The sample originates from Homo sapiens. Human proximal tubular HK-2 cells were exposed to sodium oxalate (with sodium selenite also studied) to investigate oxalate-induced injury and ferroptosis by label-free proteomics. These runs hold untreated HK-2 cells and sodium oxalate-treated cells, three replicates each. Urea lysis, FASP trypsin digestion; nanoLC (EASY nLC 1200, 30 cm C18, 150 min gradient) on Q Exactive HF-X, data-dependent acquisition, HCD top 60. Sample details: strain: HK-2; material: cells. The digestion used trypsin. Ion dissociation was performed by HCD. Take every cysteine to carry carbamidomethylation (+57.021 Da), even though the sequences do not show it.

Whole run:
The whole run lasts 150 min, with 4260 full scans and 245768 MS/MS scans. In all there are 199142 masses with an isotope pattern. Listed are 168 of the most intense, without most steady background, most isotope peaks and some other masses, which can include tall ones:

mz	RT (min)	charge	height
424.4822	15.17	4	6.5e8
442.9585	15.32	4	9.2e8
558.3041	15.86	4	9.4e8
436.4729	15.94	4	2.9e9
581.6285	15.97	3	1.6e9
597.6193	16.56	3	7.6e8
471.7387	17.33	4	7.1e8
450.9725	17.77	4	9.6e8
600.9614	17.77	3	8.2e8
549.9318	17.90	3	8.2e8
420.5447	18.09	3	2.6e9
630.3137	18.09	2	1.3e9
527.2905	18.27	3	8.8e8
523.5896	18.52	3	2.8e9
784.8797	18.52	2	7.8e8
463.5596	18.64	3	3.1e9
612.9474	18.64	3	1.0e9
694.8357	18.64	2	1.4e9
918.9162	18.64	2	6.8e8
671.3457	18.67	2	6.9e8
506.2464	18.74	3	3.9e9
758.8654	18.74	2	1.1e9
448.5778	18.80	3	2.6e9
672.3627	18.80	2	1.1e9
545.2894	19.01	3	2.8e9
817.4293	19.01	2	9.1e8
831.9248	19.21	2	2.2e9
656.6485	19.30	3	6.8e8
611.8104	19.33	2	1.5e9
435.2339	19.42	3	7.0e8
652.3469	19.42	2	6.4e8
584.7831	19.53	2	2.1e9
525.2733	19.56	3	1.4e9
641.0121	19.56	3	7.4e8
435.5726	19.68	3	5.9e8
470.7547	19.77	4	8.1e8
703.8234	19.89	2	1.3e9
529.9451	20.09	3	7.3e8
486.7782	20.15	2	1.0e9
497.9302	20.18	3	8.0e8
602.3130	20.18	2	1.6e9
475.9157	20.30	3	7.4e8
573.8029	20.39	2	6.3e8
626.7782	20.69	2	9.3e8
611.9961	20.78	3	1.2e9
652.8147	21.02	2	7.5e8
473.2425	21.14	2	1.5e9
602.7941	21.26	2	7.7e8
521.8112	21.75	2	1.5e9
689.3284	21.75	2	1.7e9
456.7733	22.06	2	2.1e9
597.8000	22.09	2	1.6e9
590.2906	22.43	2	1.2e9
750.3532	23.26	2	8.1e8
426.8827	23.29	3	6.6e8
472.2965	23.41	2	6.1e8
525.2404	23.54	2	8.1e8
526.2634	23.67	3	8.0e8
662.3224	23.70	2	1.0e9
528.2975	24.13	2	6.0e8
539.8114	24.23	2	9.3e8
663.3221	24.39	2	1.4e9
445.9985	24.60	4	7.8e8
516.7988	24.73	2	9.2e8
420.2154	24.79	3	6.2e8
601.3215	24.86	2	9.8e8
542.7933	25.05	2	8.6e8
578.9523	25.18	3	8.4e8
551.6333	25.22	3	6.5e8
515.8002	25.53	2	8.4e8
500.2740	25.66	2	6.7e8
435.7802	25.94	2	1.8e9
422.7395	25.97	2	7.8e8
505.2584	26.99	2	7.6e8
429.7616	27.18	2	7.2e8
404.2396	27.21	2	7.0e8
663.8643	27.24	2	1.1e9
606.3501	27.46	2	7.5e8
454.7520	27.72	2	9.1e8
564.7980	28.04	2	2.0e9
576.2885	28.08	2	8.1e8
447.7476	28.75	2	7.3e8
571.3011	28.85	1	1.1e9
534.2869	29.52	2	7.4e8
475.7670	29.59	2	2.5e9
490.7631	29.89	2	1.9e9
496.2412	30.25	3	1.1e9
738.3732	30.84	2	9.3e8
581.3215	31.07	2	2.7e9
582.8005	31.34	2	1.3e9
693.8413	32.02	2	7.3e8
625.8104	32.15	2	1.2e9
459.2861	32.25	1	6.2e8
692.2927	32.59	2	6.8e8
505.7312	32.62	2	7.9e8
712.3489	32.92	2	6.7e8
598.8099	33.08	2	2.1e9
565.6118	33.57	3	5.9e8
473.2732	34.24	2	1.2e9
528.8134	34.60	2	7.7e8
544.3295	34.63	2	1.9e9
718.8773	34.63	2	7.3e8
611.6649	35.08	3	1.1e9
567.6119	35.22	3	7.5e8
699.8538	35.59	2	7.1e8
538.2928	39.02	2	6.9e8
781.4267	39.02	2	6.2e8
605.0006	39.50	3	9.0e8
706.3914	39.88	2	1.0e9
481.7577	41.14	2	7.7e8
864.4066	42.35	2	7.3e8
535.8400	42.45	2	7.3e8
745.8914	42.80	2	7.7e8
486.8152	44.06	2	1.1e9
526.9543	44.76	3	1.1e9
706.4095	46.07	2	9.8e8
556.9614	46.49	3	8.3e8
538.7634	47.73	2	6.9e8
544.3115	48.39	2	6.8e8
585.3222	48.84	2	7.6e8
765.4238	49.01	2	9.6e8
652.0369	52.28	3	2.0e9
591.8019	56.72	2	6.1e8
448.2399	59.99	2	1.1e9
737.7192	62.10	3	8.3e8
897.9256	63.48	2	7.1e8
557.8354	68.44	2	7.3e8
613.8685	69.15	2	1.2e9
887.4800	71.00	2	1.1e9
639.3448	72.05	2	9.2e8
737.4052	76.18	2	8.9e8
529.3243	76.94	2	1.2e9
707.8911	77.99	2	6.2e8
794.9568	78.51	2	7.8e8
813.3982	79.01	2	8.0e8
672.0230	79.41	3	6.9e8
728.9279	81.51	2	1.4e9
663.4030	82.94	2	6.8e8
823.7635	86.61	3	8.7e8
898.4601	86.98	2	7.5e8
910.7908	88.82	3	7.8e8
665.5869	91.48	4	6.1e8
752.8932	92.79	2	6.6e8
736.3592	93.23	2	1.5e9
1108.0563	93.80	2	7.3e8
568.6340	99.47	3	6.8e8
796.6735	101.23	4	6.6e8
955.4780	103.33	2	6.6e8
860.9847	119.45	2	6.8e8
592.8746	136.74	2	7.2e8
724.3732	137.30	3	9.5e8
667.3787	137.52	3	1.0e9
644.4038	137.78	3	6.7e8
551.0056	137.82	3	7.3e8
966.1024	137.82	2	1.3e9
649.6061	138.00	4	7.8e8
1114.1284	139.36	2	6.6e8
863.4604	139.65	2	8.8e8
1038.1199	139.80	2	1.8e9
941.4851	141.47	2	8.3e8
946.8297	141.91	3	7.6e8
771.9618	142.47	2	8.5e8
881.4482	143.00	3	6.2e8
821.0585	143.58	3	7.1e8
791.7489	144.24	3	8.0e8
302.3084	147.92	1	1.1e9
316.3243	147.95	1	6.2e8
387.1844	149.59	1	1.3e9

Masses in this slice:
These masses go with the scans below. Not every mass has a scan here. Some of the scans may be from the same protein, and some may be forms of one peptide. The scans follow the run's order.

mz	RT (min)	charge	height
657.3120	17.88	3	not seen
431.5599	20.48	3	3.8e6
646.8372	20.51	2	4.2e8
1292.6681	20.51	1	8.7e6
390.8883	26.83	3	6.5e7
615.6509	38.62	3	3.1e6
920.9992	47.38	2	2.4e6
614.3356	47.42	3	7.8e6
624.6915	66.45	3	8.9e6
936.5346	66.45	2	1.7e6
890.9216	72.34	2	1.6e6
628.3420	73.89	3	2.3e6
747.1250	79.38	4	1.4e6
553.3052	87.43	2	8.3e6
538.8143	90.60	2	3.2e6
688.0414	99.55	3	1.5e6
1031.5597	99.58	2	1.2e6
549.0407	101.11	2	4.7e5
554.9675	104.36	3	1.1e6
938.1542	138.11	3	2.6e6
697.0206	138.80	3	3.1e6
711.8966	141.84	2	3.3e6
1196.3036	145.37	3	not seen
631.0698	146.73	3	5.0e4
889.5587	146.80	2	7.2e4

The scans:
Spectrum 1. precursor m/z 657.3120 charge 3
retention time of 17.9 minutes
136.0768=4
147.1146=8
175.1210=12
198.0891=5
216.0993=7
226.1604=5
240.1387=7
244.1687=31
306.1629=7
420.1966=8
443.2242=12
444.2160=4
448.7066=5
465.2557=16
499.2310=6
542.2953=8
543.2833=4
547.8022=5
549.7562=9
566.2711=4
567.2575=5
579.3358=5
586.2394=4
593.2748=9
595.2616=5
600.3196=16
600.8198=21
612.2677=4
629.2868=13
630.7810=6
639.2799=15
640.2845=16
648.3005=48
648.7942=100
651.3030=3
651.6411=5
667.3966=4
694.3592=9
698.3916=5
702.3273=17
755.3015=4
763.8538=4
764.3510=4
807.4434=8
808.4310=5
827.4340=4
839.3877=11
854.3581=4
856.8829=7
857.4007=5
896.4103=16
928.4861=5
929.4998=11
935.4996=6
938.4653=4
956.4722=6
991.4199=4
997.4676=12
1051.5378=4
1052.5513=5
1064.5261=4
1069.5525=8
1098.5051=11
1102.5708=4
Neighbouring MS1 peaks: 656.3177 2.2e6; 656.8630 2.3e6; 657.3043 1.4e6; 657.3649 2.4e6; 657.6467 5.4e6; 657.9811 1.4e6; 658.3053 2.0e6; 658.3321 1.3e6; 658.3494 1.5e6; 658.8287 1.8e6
What each peak is:
y1	147.11
y4	579.34
y5	694.36
y6	807.44
y7	935.50
y8	1064.53
y12(2+)	763.85
y14(2+)	856.88
b4	444.22
b2-H2O	240.14
precursor-H2O(3+)	651.30
precursor-NH3(3+)	651.64
y12(2+)+i	764.35
Best hit: EKDASSCQEQLDEFRK
Est. probability: 90%
Protein: Microtubule-actin cross-linking factor 1, isoforms 1/2/3/4/5 (MACF1, Q9UPN3)

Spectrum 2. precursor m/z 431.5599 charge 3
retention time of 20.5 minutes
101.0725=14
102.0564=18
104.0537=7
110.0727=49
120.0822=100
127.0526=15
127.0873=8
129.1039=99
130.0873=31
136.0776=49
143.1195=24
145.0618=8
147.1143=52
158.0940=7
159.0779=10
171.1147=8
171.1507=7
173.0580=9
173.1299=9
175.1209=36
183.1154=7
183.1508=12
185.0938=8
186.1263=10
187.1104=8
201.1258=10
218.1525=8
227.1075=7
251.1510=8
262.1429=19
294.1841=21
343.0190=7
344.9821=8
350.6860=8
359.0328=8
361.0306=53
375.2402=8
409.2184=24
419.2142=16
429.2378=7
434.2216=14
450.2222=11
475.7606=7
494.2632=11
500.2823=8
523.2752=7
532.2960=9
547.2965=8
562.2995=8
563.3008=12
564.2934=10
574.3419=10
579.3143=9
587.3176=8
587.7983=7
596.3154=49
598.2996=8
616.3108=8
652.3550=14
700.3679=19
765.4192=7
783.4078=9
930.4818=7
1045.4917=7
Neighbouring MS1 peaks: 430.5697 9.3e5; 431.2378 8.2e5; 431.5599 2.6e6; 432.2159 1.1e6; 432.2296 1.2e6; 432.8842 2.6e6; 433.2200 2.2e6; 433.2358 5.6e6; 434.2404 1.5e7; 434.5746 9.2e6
What each peak is:
y1	175.12
y4	450.22
y5	563.30
y6	700.37
y6(2+)	350.69
y7(2+)	419.21
y8(2+)	475.76
y9(2+)	532.30
b2	173.06
b9	930.48
b10(2+)	494.26
y1-NH3	158.09
a2	145.06
imm M	104.05
imm H	110.07
Best hit: DGGIIHHISGMR
Est. probability: 99%
Protein: Microtubule-actin cross-linking factor 1, isoforms 1/2/3/4/5 (MACF1, Q9UPN3)

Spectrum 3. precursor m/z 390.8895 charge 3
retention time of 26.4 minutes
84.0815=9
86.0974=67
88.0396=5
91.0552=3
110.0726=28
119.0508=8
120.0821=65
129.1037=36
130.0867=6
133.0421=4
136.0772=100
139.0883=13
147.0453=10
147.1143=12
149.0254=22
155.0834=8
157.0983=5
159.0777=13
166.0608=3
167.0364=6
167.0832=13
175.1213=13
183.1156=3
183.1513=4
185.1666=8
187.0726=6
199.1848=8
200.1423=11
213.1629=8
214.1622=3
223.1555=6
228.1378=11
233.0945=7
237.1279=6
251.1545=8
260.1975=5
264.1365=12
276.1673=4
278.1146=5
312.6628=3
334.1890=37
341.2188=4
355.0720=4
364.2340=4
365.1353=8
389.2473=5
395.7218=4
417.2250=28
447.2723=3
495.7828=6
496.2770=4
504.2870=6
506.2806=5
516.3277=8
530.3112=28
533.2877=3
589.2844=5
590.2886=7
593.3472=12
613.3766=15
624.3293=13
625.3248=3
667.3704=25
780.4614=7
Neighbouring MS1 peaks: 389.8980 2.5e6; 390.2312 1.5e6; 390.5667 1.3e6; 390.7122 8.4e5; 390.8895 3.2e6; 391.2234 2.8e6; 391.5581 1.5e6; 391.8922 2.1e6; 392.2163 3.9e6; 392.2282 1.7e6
What each peak is: -
Best hit: unassigned

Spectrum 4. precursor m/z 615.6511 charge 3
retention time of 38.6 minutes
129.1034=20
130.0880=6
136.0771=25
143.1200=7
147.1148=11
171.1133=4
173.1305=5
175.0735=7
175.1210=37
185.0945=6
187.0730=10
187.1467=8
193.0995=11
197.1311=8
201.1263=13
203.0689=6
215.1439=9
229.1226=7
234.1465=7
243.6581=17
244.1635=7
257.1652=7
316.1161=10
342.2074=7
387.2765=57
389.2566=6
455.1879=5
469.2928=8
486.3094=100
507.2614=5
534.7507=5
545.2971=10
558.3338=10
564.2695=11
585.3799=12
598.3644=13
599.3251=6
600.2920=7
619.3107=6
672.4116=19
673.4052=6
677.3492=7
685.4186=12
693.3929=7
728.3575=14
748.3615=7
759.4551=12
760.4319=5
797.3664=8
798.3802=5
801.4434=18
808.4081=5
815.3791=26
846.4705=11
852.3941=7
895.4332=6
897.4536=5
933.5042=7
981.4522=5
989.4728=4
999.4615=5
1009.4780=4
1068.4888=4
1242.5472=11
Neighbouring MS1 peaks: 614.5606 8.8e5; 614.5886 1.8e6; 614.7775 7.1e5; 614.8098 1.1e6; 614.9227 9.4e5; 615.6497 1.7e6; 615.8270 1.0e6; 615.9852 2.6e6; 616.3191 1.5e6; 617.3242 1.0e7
What each peak is:
y1	175.12
y3	389.26
y4	486.31
y4(2+)	243.66
y5	585.38
y6	672.41
y8	846.47
y9	933.50
b2	203.07
b7	815.38
b9	999.46
b7-H2O	797.37
b9-H2O	981.45
b10-H2O	1068.49
b10-H2O(2+)	534.75
b12-H2O	1242.55
a2	175.07
Best hit: DSFLHQSPSSSSVPTLR
Est. probability: 99%
Protein: Microtubule-actin cross-linking factor 1, isoforms 1/2/3/4/5 (MACF1, Q9UPN3)

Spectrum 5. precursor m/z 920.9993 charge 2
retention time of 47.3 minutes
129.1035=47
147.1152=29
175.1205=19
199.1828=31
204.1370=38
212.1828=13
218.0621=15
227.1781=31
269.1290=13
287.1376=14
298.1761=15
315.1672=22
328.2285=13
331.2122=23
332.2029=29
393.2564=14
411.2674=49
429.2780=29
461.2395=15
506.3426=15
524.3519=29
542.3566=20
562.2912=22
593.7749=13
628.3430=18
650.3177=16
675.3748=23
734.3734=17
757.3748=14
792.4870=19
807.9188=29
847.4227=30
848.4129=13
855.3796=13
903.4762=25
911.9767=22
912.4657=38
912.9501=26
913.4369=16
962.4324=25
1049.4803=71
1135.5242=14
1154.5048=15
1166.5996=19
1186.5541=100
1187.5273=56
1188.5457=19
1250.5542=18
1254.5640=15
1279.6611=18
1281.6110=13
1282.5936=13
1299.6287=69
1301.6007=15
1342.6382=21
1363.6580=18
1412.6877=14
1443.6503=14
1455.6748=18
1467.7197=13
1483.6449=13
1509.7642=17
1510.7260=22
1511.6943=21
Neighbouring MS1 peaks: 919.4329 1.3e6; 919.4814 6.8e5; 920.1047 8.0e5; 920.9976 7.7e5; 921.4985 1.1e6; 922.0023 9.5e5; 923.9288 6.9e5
What each peak is:
y1	147.12
y2	204.14
y4	461.24
y5	562.29
y6	675.37
y8	847.42
y9	962.43
y10	1049.48
y11	1186.55
y11(2+)	593.77
y12	1299.63
y12(2+)	650.32
y13	1412.69
y14(2+)	757.37
y15(2+)	807.92
b2	227.18
b3	328.23
b4	429.28
b5	542.36
b7	792.49
b11	1166.60
b14	1509.76
y1-H2O	129.10
y3-NH3	315.17
y12-H2O	1281.61
y12-NH3	1282.59
b4-H2O	411.27
b5-H2O	524.35
a2	199.18
precursor-H2O(2+)	911.98
precursor-NH3(2+)	912.47
Best hit: LLTTILHSDGDLTEQGK
Est. probability: 99%
Protein: Sister chromatid cohesion protein PDS5 homolog B (PDS5B, Q9NTI5)

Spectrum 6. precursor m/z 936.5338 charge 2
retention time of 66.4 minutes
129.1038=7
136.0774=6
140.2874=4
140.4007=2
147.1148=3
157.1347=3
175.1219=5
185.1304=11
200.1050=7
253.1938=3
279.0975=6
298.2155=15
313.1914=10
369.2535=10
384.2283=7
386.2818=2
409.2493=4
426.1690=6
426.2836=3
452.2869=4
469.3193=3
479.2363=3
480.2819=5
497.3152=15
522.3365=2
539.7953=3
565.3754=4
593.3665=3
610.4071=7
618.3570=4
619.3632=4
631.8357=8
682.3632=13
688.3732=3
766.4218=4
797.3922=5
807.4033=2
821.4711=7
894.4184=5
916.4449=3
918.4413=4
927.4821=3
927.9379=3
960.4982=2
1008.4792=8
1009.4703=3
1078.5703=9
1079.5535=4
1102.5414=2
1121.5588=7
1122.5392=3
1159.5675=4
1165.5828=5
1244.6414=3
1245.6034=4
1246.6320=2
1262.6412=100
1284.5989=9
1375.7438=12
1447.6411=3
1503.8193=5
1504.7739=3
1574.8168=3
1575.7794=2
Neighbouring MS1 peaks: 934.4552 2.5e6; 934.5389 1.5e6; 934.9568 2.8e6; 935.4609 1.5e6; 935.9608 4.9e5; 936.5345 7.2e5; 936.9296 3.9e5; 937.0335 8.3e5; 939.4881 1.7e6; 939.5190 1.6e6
What each peak is:
y1	175.12
y5	682.36
y6	797.39
y9	1078.57
y9(2+)	539.80
y10	1165.58
y11	1262.64
y11(2+)	631.84
y12	1375.74
y12(2+)	688.37
y13	1503.82
y14	1574.82
b2	185.13
b3	298.22
b4	369.25
b5	497.32
b6	610.41
y11-H2O	1244.64
y11-NH3	1245.60
b5-NH3	480.28
b6-NH3	593.37
a2	157.13
a5	469.32
int AQ	200.11
int IAQ	313.19
Best hit: ALIAQLPSPAIDHEQLR
Est. probability: 99%
Protein: Microtubule-actin cross-linking factor 1, isoforms 1/2/3/4/5 (MACF1, Q9UPN3)

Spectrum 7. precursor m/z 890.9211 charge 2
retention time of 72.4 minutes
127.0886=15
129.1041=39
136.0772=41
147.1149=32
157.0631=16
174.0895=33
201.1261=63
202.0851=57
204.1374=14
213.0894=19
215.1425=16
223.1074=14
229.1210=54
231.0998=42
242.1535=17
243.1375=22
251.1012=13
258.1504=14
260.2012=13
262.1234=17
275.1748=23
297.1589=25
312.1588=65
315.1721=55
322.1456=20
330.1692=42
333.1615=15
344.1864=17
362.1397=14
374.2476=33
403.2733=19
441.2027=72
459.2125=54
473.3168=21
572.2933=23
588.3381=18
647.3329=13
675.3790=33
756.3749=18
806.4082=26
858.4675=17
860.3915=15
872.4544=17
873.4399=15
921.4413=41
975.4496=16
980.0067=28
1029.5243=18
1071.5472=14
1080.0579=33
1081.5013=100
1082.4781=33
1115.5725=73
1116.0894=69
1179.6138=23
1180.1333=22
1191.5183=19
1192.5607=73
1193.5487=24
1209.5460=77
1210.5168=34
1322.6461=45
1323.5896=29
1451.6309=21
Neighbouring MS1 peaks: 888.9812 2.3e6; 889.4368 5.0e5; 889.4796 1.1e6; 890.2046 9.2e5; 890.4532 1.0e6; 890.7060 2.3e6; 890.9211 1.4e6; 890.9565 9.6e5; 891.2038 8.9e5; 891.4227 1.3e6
What each peak is:
y1	147.11
y2	260.20
y3	374.25
y4	473.32
y5	588.34
y6	675.38
y7	806.41
y8	921.44
y10	1209.55
y11	1322.65
y12	1451.63
b2	229.12
b3	330.17
b4	459.21
b5	572.29
b7	860.39
y1-H2O	129.10
y10-H2O	1191.52
b3-H2O	312.16
b4-H2O	441.20
a2	201.13
int LTE	344.19
Best hit: DLTEIQCDMSDVNLK
Est. probability: 99%
Protein: Microtubule-actin cross-linking factor 1, isoforms 1/2/3/4/5 (MACF1, Q9UPN3)

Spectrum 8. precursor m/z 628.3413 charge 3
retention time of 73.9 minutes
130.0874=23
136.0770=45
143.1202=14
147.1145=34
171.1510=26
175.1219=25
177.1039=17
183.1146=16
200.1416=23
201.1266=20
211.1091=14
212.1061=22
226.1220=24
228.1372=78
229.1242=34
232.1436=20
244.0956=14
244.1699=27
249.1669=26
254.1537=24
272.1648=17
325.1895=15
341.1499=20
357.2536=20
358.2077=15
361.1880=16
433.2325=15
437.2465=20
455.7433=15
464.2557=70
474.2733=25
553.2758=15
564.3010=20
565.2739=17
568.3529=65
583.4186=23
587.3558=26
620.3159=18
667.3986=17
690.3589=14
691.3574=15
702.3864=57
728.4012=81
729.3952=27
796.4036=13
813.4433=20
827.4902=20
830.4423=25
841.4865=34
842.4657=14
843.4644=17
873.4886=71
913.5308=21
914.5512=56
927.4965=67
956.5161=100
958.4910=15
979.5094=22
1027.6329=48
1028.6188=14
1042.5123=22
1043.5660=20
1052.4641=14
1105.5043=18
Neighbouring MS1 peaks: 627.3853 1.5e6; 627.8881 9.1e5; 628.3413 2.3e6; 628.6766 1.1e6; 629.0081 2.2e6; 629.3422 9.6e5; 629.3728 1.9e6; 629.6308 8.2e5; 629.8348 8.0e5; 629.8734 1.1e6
What each peak is:
y1	175.12
y2	232.14
y3	361.19
y4	474.27
y5	587.36
y6	702.39
y7	830.44
y8	927.50
y8(2+)	464.26
b6	728.40
b7	841.49
b8	956.52
y4-NH3(2+)	229.12
y8-NH3(2+)	455.74
int DPQ	341.15
Best hit: IRETEVIDPQDLLEGR
Est. probability: 99%
Protein: Syndecan-4 (SDC4, P31431)

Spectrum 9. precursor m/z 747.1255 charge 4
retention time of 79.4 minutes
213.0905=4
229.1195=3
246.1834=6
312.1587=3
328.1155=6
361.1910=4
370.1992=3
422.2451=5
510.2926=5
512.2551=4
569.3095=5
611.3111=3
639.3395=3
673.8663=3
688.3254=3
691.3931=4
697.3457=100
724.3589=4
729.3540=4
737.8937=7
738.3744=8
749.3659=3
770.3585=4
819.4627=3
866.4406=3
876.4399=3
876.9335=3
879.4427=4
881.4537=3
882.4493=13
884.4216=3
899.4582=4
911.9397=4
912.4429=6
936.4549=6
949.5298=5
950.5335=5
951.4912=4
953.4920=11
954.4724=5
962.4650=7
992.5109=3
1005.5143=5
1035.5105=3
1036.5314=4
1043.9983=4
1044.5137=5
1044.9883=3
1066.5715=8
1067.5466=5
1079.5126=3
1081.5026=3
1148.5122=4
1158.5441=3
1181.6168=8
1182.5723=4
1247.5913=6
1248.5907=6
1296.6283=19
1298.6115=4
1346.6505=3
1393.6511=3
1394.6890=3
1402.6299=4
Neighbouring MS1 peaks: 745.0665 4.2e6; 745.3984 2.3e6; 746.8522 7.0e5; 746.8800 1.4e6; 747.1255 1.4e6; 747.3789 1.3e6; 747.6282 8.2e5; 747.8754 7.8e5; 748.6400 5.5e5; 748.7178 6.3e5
What each peak is:
y2	246.18
y6	724.36
y12	1402.63
y13(2+)	770.36
y16(2+)	911.94
y17(2+)	962.47
y18(2+)	1044.00
y19(2+)	1079.51
y21(2+)	1158.54
b5	422.25
b6	569.31
b10	899.46
b24(2+)	1248.59
b10-H2O	881.45
b11-H2O	1044.51
y16(2+)+i	912.44
Best hit: PGGPLFTSAAYTAVLHHSQNPDFSDEVK
Est. probability: 90%
Protein: Dedicator of cytokinesis protein 10 (DOCK10, Q96BY6)

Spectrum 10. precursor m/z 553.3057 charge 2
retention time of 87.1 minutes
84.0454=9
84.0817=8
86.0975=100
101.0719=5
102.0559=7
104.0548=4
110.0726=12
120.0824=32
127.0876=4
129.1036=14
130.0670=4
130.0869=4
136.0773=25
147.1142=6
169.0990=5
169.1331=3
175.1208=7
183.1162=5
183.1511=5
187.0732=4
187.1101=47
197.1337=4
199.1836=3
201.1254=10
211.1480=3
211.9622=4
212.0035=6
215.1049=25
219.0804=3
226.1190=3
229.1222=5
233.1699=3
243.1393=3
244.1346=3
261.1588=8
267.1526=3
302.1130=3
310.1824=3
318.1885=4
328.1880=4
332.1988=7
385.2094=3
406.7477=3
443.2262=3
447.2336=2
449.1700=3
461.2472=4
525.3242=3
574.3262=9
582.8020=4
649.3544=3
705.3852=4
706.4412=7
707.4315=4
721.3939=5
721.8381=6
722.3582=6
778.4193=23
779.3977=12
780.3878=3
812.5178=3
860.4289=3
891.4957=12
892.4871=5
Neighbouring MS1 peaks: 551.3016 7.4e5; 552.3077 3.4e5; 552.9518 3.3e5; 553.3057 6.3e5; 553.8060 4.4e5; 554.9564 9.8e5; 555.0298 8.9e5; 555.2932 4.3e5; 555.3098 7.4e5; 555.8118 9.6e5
What each peak is:
y1	147.11
y2	261.16
y3	332.20
y4	461.25
y5	574.33
y6	721.39
y7	778.42
y8	891.50
b2	215.10
b3	328.19
b4	385.21
y1-H2O	129.10
y1-NH3	130.09
y2-NH3	244.13
y4-H2O	443.23
b3-H2O	310.18
a2	187.11
imm E-H2O	84.05
imm K-NH3	84.08
imm L/I	86.10
imm E	102.06
imm F	120.08
Best hit: DVLGFLEANK
Est. probability: 99%
Protein: Adapter SH3BGRL (SH3BGRL, O75368)

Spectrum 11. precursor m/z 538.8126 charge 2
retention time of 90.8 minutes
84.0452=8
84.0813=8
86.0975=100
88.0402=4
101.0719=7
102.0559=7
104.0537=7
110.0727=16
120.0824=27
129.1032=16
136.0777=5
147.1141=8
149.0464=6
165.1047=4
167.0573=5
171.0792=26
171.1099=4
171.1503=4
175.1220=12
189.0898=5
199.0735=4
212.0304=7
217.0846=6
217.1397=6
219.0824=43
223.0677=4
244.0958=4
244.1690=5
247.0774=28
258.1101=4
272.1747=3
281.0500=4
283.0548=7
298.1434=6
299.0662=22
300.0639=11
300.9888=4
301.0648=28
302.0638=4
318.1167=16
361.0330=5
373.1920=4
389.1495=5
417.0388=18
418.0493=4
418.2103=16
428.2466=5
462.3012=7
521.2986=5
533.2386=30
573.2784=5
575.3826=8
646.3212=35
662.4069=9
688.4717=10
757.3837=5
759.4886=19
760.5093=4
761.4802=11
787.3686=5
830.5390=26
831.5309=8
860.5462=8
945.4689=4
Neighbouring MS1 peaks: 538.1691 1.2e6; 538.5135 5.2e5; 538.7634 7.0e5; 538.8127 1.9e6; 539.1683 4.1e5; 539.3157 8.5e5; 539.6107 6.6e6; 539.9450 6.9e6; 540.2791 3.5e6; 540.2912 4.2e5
What each peak is:
y1	147.11
y4	462.30
y5	575.38
y6	688.47
y7	759.49
y8	830.54
b2	247.08
b3	318.12
b4	389.15
y1-H2O	129.10
a1	88.04
a2	219.08
imm K-NH3	84.08
imm L/I	86.10
imm M	104.05
Best hit: DMAALLTTIK
Est. probability: 99%
Protein: Microtubule-actin cross-linking factor 1, isoforms 1/2/3/4/5 (MACF1, Q9UPN3)

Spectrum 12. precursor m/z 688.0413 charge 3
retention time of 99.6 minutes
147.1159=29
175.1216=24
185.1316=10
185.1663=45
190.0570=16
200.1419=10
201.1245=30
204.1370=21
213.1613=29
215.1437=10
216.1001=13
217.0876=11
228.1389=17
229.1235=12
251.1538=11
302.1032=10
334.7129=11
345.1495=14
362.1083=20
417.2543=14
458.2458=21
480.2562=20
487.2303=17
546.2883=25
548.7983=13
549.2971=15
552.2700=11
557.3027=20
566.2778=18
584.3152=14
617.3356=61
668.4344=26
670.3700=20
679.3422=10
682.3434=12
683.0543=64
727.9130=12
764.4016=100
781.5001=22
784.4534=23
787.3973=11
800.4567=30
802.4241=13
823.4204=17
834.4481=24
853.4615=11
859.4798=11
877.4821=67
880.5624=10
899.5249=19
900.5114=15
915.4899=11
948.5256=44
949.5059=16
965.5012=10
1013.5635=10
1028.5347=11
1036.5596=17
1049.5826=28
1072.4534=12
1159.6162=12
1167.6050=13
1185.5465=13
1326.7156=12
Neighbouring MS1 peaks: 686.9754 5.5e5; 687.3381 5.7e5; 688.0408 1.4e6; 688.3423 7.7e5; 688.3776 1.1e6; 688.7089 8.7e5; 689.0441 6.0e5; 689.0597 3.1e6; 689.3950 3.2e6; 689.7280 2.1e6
What each peak is:
y1	175.12
y3	417.25
y4	546.29
y5	617.34
y6	764.40
y7	877.48
y8	948.53
y9	1049.58
b2	213.16
b5	557.30
b6	670.37
y7-H2O	859.48
y10-H2O	1159.62
b11-H2O	1167.61
a2	185.17
precursor-NH3(3+)	682.34
Best hit: VLSEQLSQQTALFAEIER
Est. probability: 99%
Protein: Microtubule-actin cross-linking factor 1, isoforms 1/2/3/4/5 (MACF1, Q9UPN3)

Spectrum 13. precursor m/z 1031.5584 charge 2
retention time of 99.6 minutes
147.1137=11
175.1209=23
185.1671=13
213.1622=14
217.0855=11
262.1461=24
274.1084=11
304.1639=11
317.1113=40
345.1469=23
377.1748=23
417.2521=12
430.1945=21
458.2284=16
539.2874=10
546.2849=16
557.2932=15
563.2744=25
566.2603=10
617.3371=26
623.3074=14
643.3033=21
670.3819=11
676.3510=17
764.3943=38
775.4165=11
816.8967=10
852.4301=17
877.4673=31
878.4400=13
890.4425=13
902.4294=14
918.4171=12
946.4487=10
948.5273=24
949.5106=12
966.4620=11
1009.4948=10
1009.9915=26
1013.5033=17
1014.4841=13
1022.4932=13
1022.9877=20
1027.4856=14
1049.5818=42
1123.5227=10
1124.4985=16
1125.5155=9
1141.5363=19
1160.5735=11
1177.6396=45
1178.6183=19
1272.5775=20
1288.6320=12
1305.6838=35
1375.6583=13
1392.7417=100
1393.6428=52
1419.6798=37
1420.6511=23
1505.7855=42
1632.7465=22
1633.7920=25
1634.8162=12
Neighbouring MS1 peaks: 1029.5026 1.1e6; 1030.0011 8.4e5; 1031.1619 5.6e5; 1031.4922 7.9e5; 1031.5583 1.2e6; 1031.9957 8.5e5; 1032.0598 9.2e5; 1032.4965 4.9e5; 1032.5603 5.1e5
Same neutral mass as scan 12, at another charge and at about the same time. Recurring here: that scan's y1, y3, y4, y5, y6, y7, y8 and y9.
What each peak is:
y1	175.12
y2	304.16
y3	417.25
y4	546.28
y5	617.34
y6	764.39
y7	877.47
y8	948.53
y9	1049.58
y10	1177.64
y11	1305.68
y12	1392.74
y13	1505.79
b2	213.16
b5	557.29
b6	670.38
y10-NH3	1160.57
y11-NH3	1288.63
y12-NH3	1375.66
b5-H2O	539.29
a2	185.17
int LSEQ	458.23
Best hit: VLSEQLSQQTALFAEIER
Est. probability: 99%
Protein: Microtubule-actin cross-linking factor 1, isoforms 1/2/3/4/5 (MACF1, Q9UPN3)

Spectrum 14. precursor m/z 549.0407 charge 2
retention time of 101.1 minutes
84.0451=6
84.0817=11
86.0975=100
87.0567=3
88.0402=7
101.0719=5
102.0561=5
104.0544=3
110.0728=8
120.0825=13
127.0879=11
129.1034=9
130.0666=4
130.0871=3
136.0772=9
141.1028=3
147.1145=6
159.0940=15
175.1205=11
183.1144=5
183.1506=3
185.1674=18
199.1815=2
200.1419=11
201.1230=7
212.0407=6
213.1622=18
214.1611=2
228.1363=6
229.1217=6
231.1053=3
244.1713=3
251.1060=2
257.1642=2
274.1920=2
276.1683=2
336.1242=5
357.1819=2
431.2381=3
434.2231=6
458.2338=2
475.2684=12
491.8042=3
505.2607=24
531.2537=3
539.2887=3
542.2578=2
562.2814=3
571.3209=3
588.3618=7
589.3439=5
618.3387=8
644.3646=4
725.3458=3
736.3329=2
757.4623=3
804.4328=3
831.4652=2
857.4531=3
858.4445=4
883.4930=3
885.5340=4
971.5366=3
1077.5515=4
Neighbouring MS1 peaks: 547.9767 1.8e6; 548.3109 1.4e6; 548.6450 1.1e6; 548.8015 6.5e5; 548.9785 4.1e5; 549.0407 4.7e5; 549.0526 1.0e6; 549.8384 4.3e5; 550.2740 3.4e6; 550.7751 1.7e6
What each peak is: -
Best hit: no peptide assigned

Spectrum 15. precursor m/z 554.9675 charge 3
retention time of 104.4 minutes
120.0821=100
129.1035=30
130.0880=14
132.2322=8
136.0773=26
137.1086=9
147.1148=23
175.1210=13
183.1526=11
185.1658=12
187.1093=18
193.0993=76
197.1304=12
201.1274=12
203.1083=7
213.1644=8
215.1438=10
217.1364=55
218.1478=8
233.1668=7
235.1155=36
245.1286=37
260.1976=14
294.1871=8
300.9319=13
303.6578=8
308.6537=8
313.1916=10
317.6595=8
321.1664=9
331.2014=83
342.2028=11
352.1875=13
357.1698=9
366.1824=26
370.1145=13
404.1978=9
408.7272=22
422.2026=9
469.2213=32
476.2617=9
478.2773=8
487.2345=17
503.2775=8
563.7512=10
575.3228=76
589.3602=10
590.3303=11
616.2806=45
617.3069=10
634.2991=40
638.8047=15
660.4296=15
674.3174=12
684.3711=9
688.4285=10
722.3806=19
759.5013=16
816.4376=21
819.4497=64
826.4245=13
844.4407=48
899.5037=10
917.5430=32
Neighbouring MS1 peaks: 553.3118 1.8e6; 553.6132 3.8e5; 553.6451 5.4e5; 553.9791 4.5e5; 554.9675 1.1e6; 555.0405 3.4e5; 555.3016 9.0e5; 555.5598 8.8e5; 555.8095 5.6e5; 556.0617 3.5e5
What each peak is:
y1	147.11
y3	331.20
y4	478.28
y5	575.32
y7	819.45
b4	487.23
b5	634.30
b5(2+)	317.66
b6(2+)	366.18
b7	844.44
y1-H2O	129.10
y1-NH3	130.09
y3-H2O	313.19
b4-H2O	469.22
b4-H2O(2+)	235.12
b5-H2O	616.28
b5-H2O(2+)	308.65
b6-H2O(2+)	357.17
b7-H2O	826.42
imm F	120.08
Best hit: ESNRFPLPFPFPSK
Est. probability: 99%
Protein: Integrator complex subunit 14 (INTS14, Q96SY0)

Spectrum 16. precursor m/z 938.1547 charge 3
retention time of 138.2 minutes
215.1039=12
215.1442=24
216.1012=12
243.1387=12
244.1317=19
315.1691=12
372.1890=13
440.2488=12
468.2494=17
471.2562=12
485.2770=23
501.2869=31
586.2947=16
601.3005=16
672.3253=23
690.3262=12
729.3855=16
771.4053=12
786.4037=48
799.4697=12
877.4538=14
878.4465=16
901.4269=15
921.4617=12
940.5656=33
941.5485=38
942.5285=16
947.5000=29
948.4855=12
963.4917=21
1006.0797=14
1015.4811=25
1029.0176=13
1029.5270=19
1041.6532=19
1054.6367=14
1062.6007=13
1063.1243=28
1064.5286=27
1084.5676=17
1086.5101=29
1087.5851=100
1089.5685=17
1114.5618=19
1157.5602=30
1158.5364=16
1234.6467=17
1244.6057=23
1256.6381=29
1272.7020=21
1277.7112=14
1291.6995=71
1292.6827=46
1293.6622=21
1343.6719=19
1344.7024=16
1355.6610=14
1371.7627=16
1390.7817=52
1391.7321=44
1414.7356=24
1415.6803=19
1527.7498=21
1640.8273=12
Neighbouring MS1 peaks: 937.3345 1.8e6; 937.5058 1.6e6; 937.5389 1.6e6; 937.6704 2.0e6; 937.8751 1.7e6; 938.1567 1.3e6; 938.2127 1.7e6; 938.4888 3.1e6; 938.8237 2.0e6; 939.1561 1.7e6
What each peak is:
y8	947.50
y11(2+)	672.33
y13	1527.75
y14	1640.83
y17(2+)	963.49
y18(2+)	1029.02
y19(2+)	1064.53
b2	215.10
b6	586.29
y18(2+)+i	1029.53
Best hit: VDVNSAVAMGEVILAVCHPDCITTIK
Est. probability: 90%
Protein: Microtubule-actin cross-linking factor 1, isoforms 1/2/3/4/5 (MACF1, Q9UPN3)

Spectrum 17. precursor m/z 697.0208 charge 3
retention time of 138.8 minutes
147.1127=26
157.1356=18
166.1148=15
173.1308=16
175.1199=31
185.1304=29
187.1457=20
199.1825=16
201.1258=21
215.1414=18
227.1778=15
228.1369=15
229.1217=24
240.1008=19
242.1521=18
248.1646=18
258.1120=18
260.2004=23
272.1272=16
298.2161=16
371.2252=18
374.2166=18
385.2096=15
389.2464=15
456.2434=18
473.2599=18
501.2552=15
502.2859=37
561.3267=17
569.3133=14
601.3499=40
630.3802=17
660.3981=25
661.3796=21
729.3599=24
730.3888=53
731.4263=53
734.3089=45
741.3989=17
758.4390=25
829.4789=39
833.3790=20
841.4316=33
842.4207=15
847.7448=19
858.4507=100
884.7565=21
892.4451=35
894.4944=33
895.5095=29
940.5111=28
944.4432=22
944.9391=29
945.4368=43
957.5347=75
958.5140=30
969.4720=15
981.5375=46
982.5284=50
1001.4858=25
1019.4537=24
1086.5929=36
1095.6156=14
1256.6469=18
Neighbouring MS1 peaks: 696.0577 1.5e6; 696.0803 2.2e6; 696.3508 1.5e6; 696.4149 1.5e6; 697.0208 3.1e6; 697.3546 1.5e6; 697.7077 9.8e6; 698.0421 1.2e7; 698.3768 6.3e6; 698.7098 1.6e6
What each peak is:
y1	175.12
y3	374.22
y4	502.29
y5	601.35
y6	730.39
y7	858.45
y8	957.53
y11	1256.65
y17(2+)	1001.49
b6	734.31
b7	833.38
b9	1019.45
y7-NH3	841.43
Best hit: SCQMNLVADLVQEVQQAR
Est. probability: 90%
Protein: FAS-associated death domain protein (FADD, Q13158)

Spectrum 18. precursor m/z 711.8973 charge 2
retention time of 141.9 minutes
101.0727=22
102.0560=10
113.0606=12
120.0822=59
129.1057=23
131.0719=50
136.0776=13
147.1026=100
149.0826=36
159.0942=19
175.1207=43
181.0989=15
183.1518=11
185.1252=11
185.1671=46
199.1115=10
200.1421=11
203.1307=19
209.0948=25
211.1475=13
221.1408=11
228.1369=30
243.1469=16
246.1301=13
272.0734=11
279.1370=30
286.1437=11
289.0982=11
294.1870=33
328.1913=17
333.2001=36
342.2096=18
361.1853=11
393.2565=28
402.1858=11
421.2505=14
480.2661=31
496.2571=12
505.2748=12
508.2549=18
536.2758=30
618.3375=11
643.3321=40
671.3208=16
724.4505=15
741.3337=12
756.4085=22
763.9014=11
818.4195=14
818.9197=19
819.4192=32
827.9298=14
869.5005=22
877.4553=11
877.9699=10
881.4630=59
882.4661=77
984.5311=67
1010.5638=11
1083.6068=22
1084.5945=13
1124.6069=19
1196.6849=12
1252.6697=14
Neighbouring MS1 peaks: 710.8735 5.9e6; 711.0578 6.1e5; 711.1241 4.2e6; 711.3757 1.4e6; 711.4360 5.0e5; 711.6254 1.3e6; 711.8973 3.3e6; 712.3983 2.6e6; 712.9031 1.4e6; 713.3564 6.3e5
What each peak is:
y2	333.20
y3	480.27
y4	643.33
y6	869.50
y7	984.53
y8	1083.61
y9	1196.68
b2-H2O	209.09
b4-H2O	421.25
b5-H2O	536.28
a1	102.06
a2	199.11
int LVD	328.19
int DLIY	505.27
imm F	120.08
imm Y	136.08
imm W	159.09
Best hit: EPLVDLIYFWK
Est. probability: 99%
Protein: LIM and cysteine-rich domains protein 1 (LMCD1, Q9NZU5)

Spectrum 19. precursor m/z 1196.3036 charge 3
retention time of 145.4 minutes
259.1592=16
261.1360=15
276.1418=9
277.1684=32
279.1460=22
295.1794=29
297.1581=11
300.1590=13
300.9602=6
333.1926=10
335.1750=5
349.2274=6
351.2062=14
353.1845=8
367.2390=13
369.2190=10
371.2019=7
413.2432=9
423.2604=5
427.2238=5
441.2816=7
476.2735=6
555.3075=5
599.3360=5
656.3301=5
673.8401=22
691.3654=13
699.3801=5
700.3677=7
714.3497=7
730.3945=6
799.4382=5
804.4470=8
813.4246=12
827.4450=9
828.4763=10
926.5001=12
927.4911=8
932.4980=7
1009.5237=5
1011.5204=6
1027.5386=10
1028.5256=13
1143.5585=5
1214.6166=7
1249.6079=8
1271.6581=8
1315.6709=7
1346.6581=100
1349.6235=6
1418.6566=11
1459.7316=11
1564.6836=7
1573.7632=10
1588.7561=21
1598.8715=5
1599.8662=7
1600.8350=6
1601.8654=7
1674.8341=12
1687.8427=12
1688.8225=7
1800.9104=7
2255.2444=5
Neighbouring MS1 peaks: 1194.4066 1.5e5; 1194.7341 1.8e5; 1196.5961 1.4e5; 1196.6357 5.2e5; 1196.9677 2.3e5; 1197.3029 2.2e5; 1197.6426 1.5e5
What each peak is:
y4	476.27
y7	691.37
y8	804.45
y9	932.50
y12	1249.61
y13	1346.66
y13(2+)	673.84
y14	1459.73
y15	1573.76
y16	1674.83
b3	300.16
b4	413.24
b7	827.45
b8	926.50
b9	1027.54
y26-H2O(2+)	1271.66
b9-H2O	1009.52
a7	799.44
Best hit: IDALLDWVTSVGSSGGQLLTNLPGMEQLSGASLEK
Est. probability: 90%
Protein: Microtubule-actin cross-linking factor 1, isoforms 1/2/3/4/5 (MACF1, Q9UPN3)

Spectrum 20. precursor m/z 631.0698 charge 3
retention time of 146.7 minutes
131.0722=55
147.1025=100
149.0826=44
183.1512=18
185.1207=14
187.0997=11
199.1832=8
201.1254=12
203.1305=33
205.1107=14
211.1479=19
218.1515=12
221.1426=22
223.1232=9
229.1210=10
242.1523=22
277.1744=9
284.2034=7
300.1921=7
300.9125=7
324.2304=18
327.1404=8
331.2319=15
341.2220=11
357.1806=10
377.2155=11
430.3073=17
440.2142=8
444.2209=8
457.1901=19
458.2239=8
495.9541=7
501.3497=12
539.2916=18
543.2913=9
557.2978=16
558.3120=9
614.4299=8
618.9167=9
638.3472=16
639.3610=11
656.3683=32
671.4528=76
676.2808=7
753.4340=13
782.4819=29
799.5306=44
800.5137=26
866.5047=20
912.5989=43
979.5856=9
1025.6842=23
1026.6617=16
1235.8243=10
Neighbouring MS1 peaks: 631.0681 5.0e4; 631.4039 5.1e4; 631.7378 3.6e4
What each peak is:
y2	218.15
y4	430.31
y5	501.35
y6	614.43
y7	671.45
y9	912.60
y10	1025.68
y12	1235.82
b2	229.12
b3	357.18
b4	458.22
b5	557.30
b6	656.37
b8	866.50
b9	979.59
y8-NH3	782.48
b4-H2O	440.21
b5-H2O	539.29
a2	201.13
int GLA	242.15
int PIL	324.23
int GLAV	341.22
Best hit: LDQTVVPILLQGLAVLAK
Est. probability: 99%
Protein: Protein dpy-30 homolog (DPY30, Q9C005)

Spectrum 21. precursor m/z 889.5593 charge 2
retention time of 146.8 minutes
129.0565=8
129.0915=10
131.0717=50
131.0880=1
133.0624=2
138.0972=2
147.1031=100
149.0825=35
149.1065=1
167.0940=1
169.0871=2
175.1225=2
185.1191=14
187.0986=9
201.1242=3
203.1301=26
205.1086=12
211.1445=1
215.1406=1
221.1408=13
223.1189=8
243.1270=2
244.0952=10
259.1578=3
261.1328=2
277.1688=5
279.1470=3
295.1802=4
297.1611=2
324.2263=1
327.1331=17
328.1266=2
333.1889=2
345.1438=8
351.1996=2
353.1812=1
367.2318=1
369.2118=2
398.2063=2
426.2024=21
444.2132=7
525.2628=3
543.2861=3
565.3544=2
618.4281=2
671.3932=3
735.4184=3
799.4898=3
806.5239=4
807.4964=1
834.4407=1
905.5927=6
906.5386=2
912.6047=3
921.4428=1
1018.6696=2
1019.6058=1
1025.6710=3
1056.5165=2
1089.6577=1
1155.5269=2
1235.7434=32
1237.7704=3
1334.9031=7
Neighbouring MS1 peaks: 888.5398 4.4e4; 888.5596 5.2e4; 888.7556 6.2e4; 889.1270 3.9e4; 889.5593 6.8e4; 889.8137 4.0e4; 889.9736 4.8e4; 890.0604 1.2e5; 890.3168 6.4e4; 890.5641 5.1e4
Compared with scan 20, the neutral mass is about 113.08 Da lighter. The peaks in common include that scan's y9 and y10. Moved by the same mass: scan 20's b3 to 244.10 (b2 here), b4 to 345.14 (b3 here), b5 to 444.21 (b4 here), b6 to 543.29 (b5 here).
What each peak is:
y8	799.49
y9	912.60
y10	1025.67
y13	1334.90
b2	244.10
b3	345.14
b4	444.21
b5	543.29
y2-NH3	201.12
b3-H2O	327.13
b4-H2O	426.20
b5-H2O	525.26
b7-H2O	735.42
b10-H2O	1089.66
Best hit: DQTVVPILLQGLAVLAK
Est. probability: 75%
Competing matches: something else (25%)
Protein: Protein dpy-30 homolog (DPY30, Q9C005), if the peptide is right

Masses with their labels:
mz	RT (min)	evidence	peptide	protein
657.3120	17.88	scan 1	EKDASSCQEQLDEFRK	MACF1
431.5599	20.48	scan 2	DGGIIHHISGMR	MACF1
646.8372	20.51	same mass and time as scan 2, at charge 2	DGGIIHHISGMR	MACF1
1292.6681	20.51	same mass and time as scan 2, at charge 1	DGGIIHHISGMR	MACF1
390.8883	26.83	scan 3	unknown	-
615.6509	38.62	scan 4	DSFLHQSPSSSSVPTLR	MACF1
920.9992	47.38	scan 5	LLTTILHSDGDLTEQGK	PDS5B
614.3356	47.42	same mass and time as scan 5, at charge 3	LLTTILHSDGDLTEQGK	PDS5B
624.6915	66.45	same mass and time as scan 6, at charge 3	ALIAQLPSPAIDHEQLR	MACF1
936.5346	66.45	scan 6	ALIAQLPSPAIDHEQLR	MACF1
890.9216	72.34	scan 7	DLTEIQCDMSDVNLK	MACF1
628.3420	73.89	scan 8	IRETEVIDPQDLLEGR	SDC4
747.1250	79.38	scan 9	PGGPLFTSAAYTAVLHHSQNPDFSDEVK	DOCK10
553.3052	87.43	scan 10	DVLGFLEANK	SH3BGRL
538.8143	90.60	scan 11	DMAALLTTIK	MACF1
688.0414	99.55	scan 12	VLSEQLSQQTALFAEIER	MACF1
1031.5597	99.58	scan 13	VLSEQLSQQTALFAEIER	MACF1
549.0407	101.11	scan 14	unknown	-
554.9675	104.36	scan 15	ESNRFPLPFPFPSK	INTS14
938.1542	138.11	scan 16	VDVNSAVAMGEVILAVCHPDCITTIK	MACF1
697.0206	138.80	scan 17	SCQMNLVADLVQEVQQAR	FADD
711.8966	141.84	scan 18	EPLVDLIYFWK	LMCD1
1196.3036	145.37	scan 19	IDALLDWVTSVGSSGGQLLTNLPGMEQLSGASLEK	MACF1
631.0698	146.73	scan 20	LDQTVVPILLQGLAVLAK	DPY30
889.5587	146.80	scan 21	DQTVVPILLQGLAVLAK (uncertain)	DPY30, if the peptide is right

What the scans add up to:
- Scans 1, 2, 4, 6, 7, 11, 12, 13, 16 and 19: 9 peptides of Microtubule-actin cross-linking factor 1, isoforms 1/2/3/4/5 (MACF1, Q9UPN3). These scans cover residues 1116-1132, 1311-1328, 2509-2520, 3752-3786, 4319-4334, 4431-4445, 5801-5817, 6012-6021 and 6824-6849 of its 7388 residues.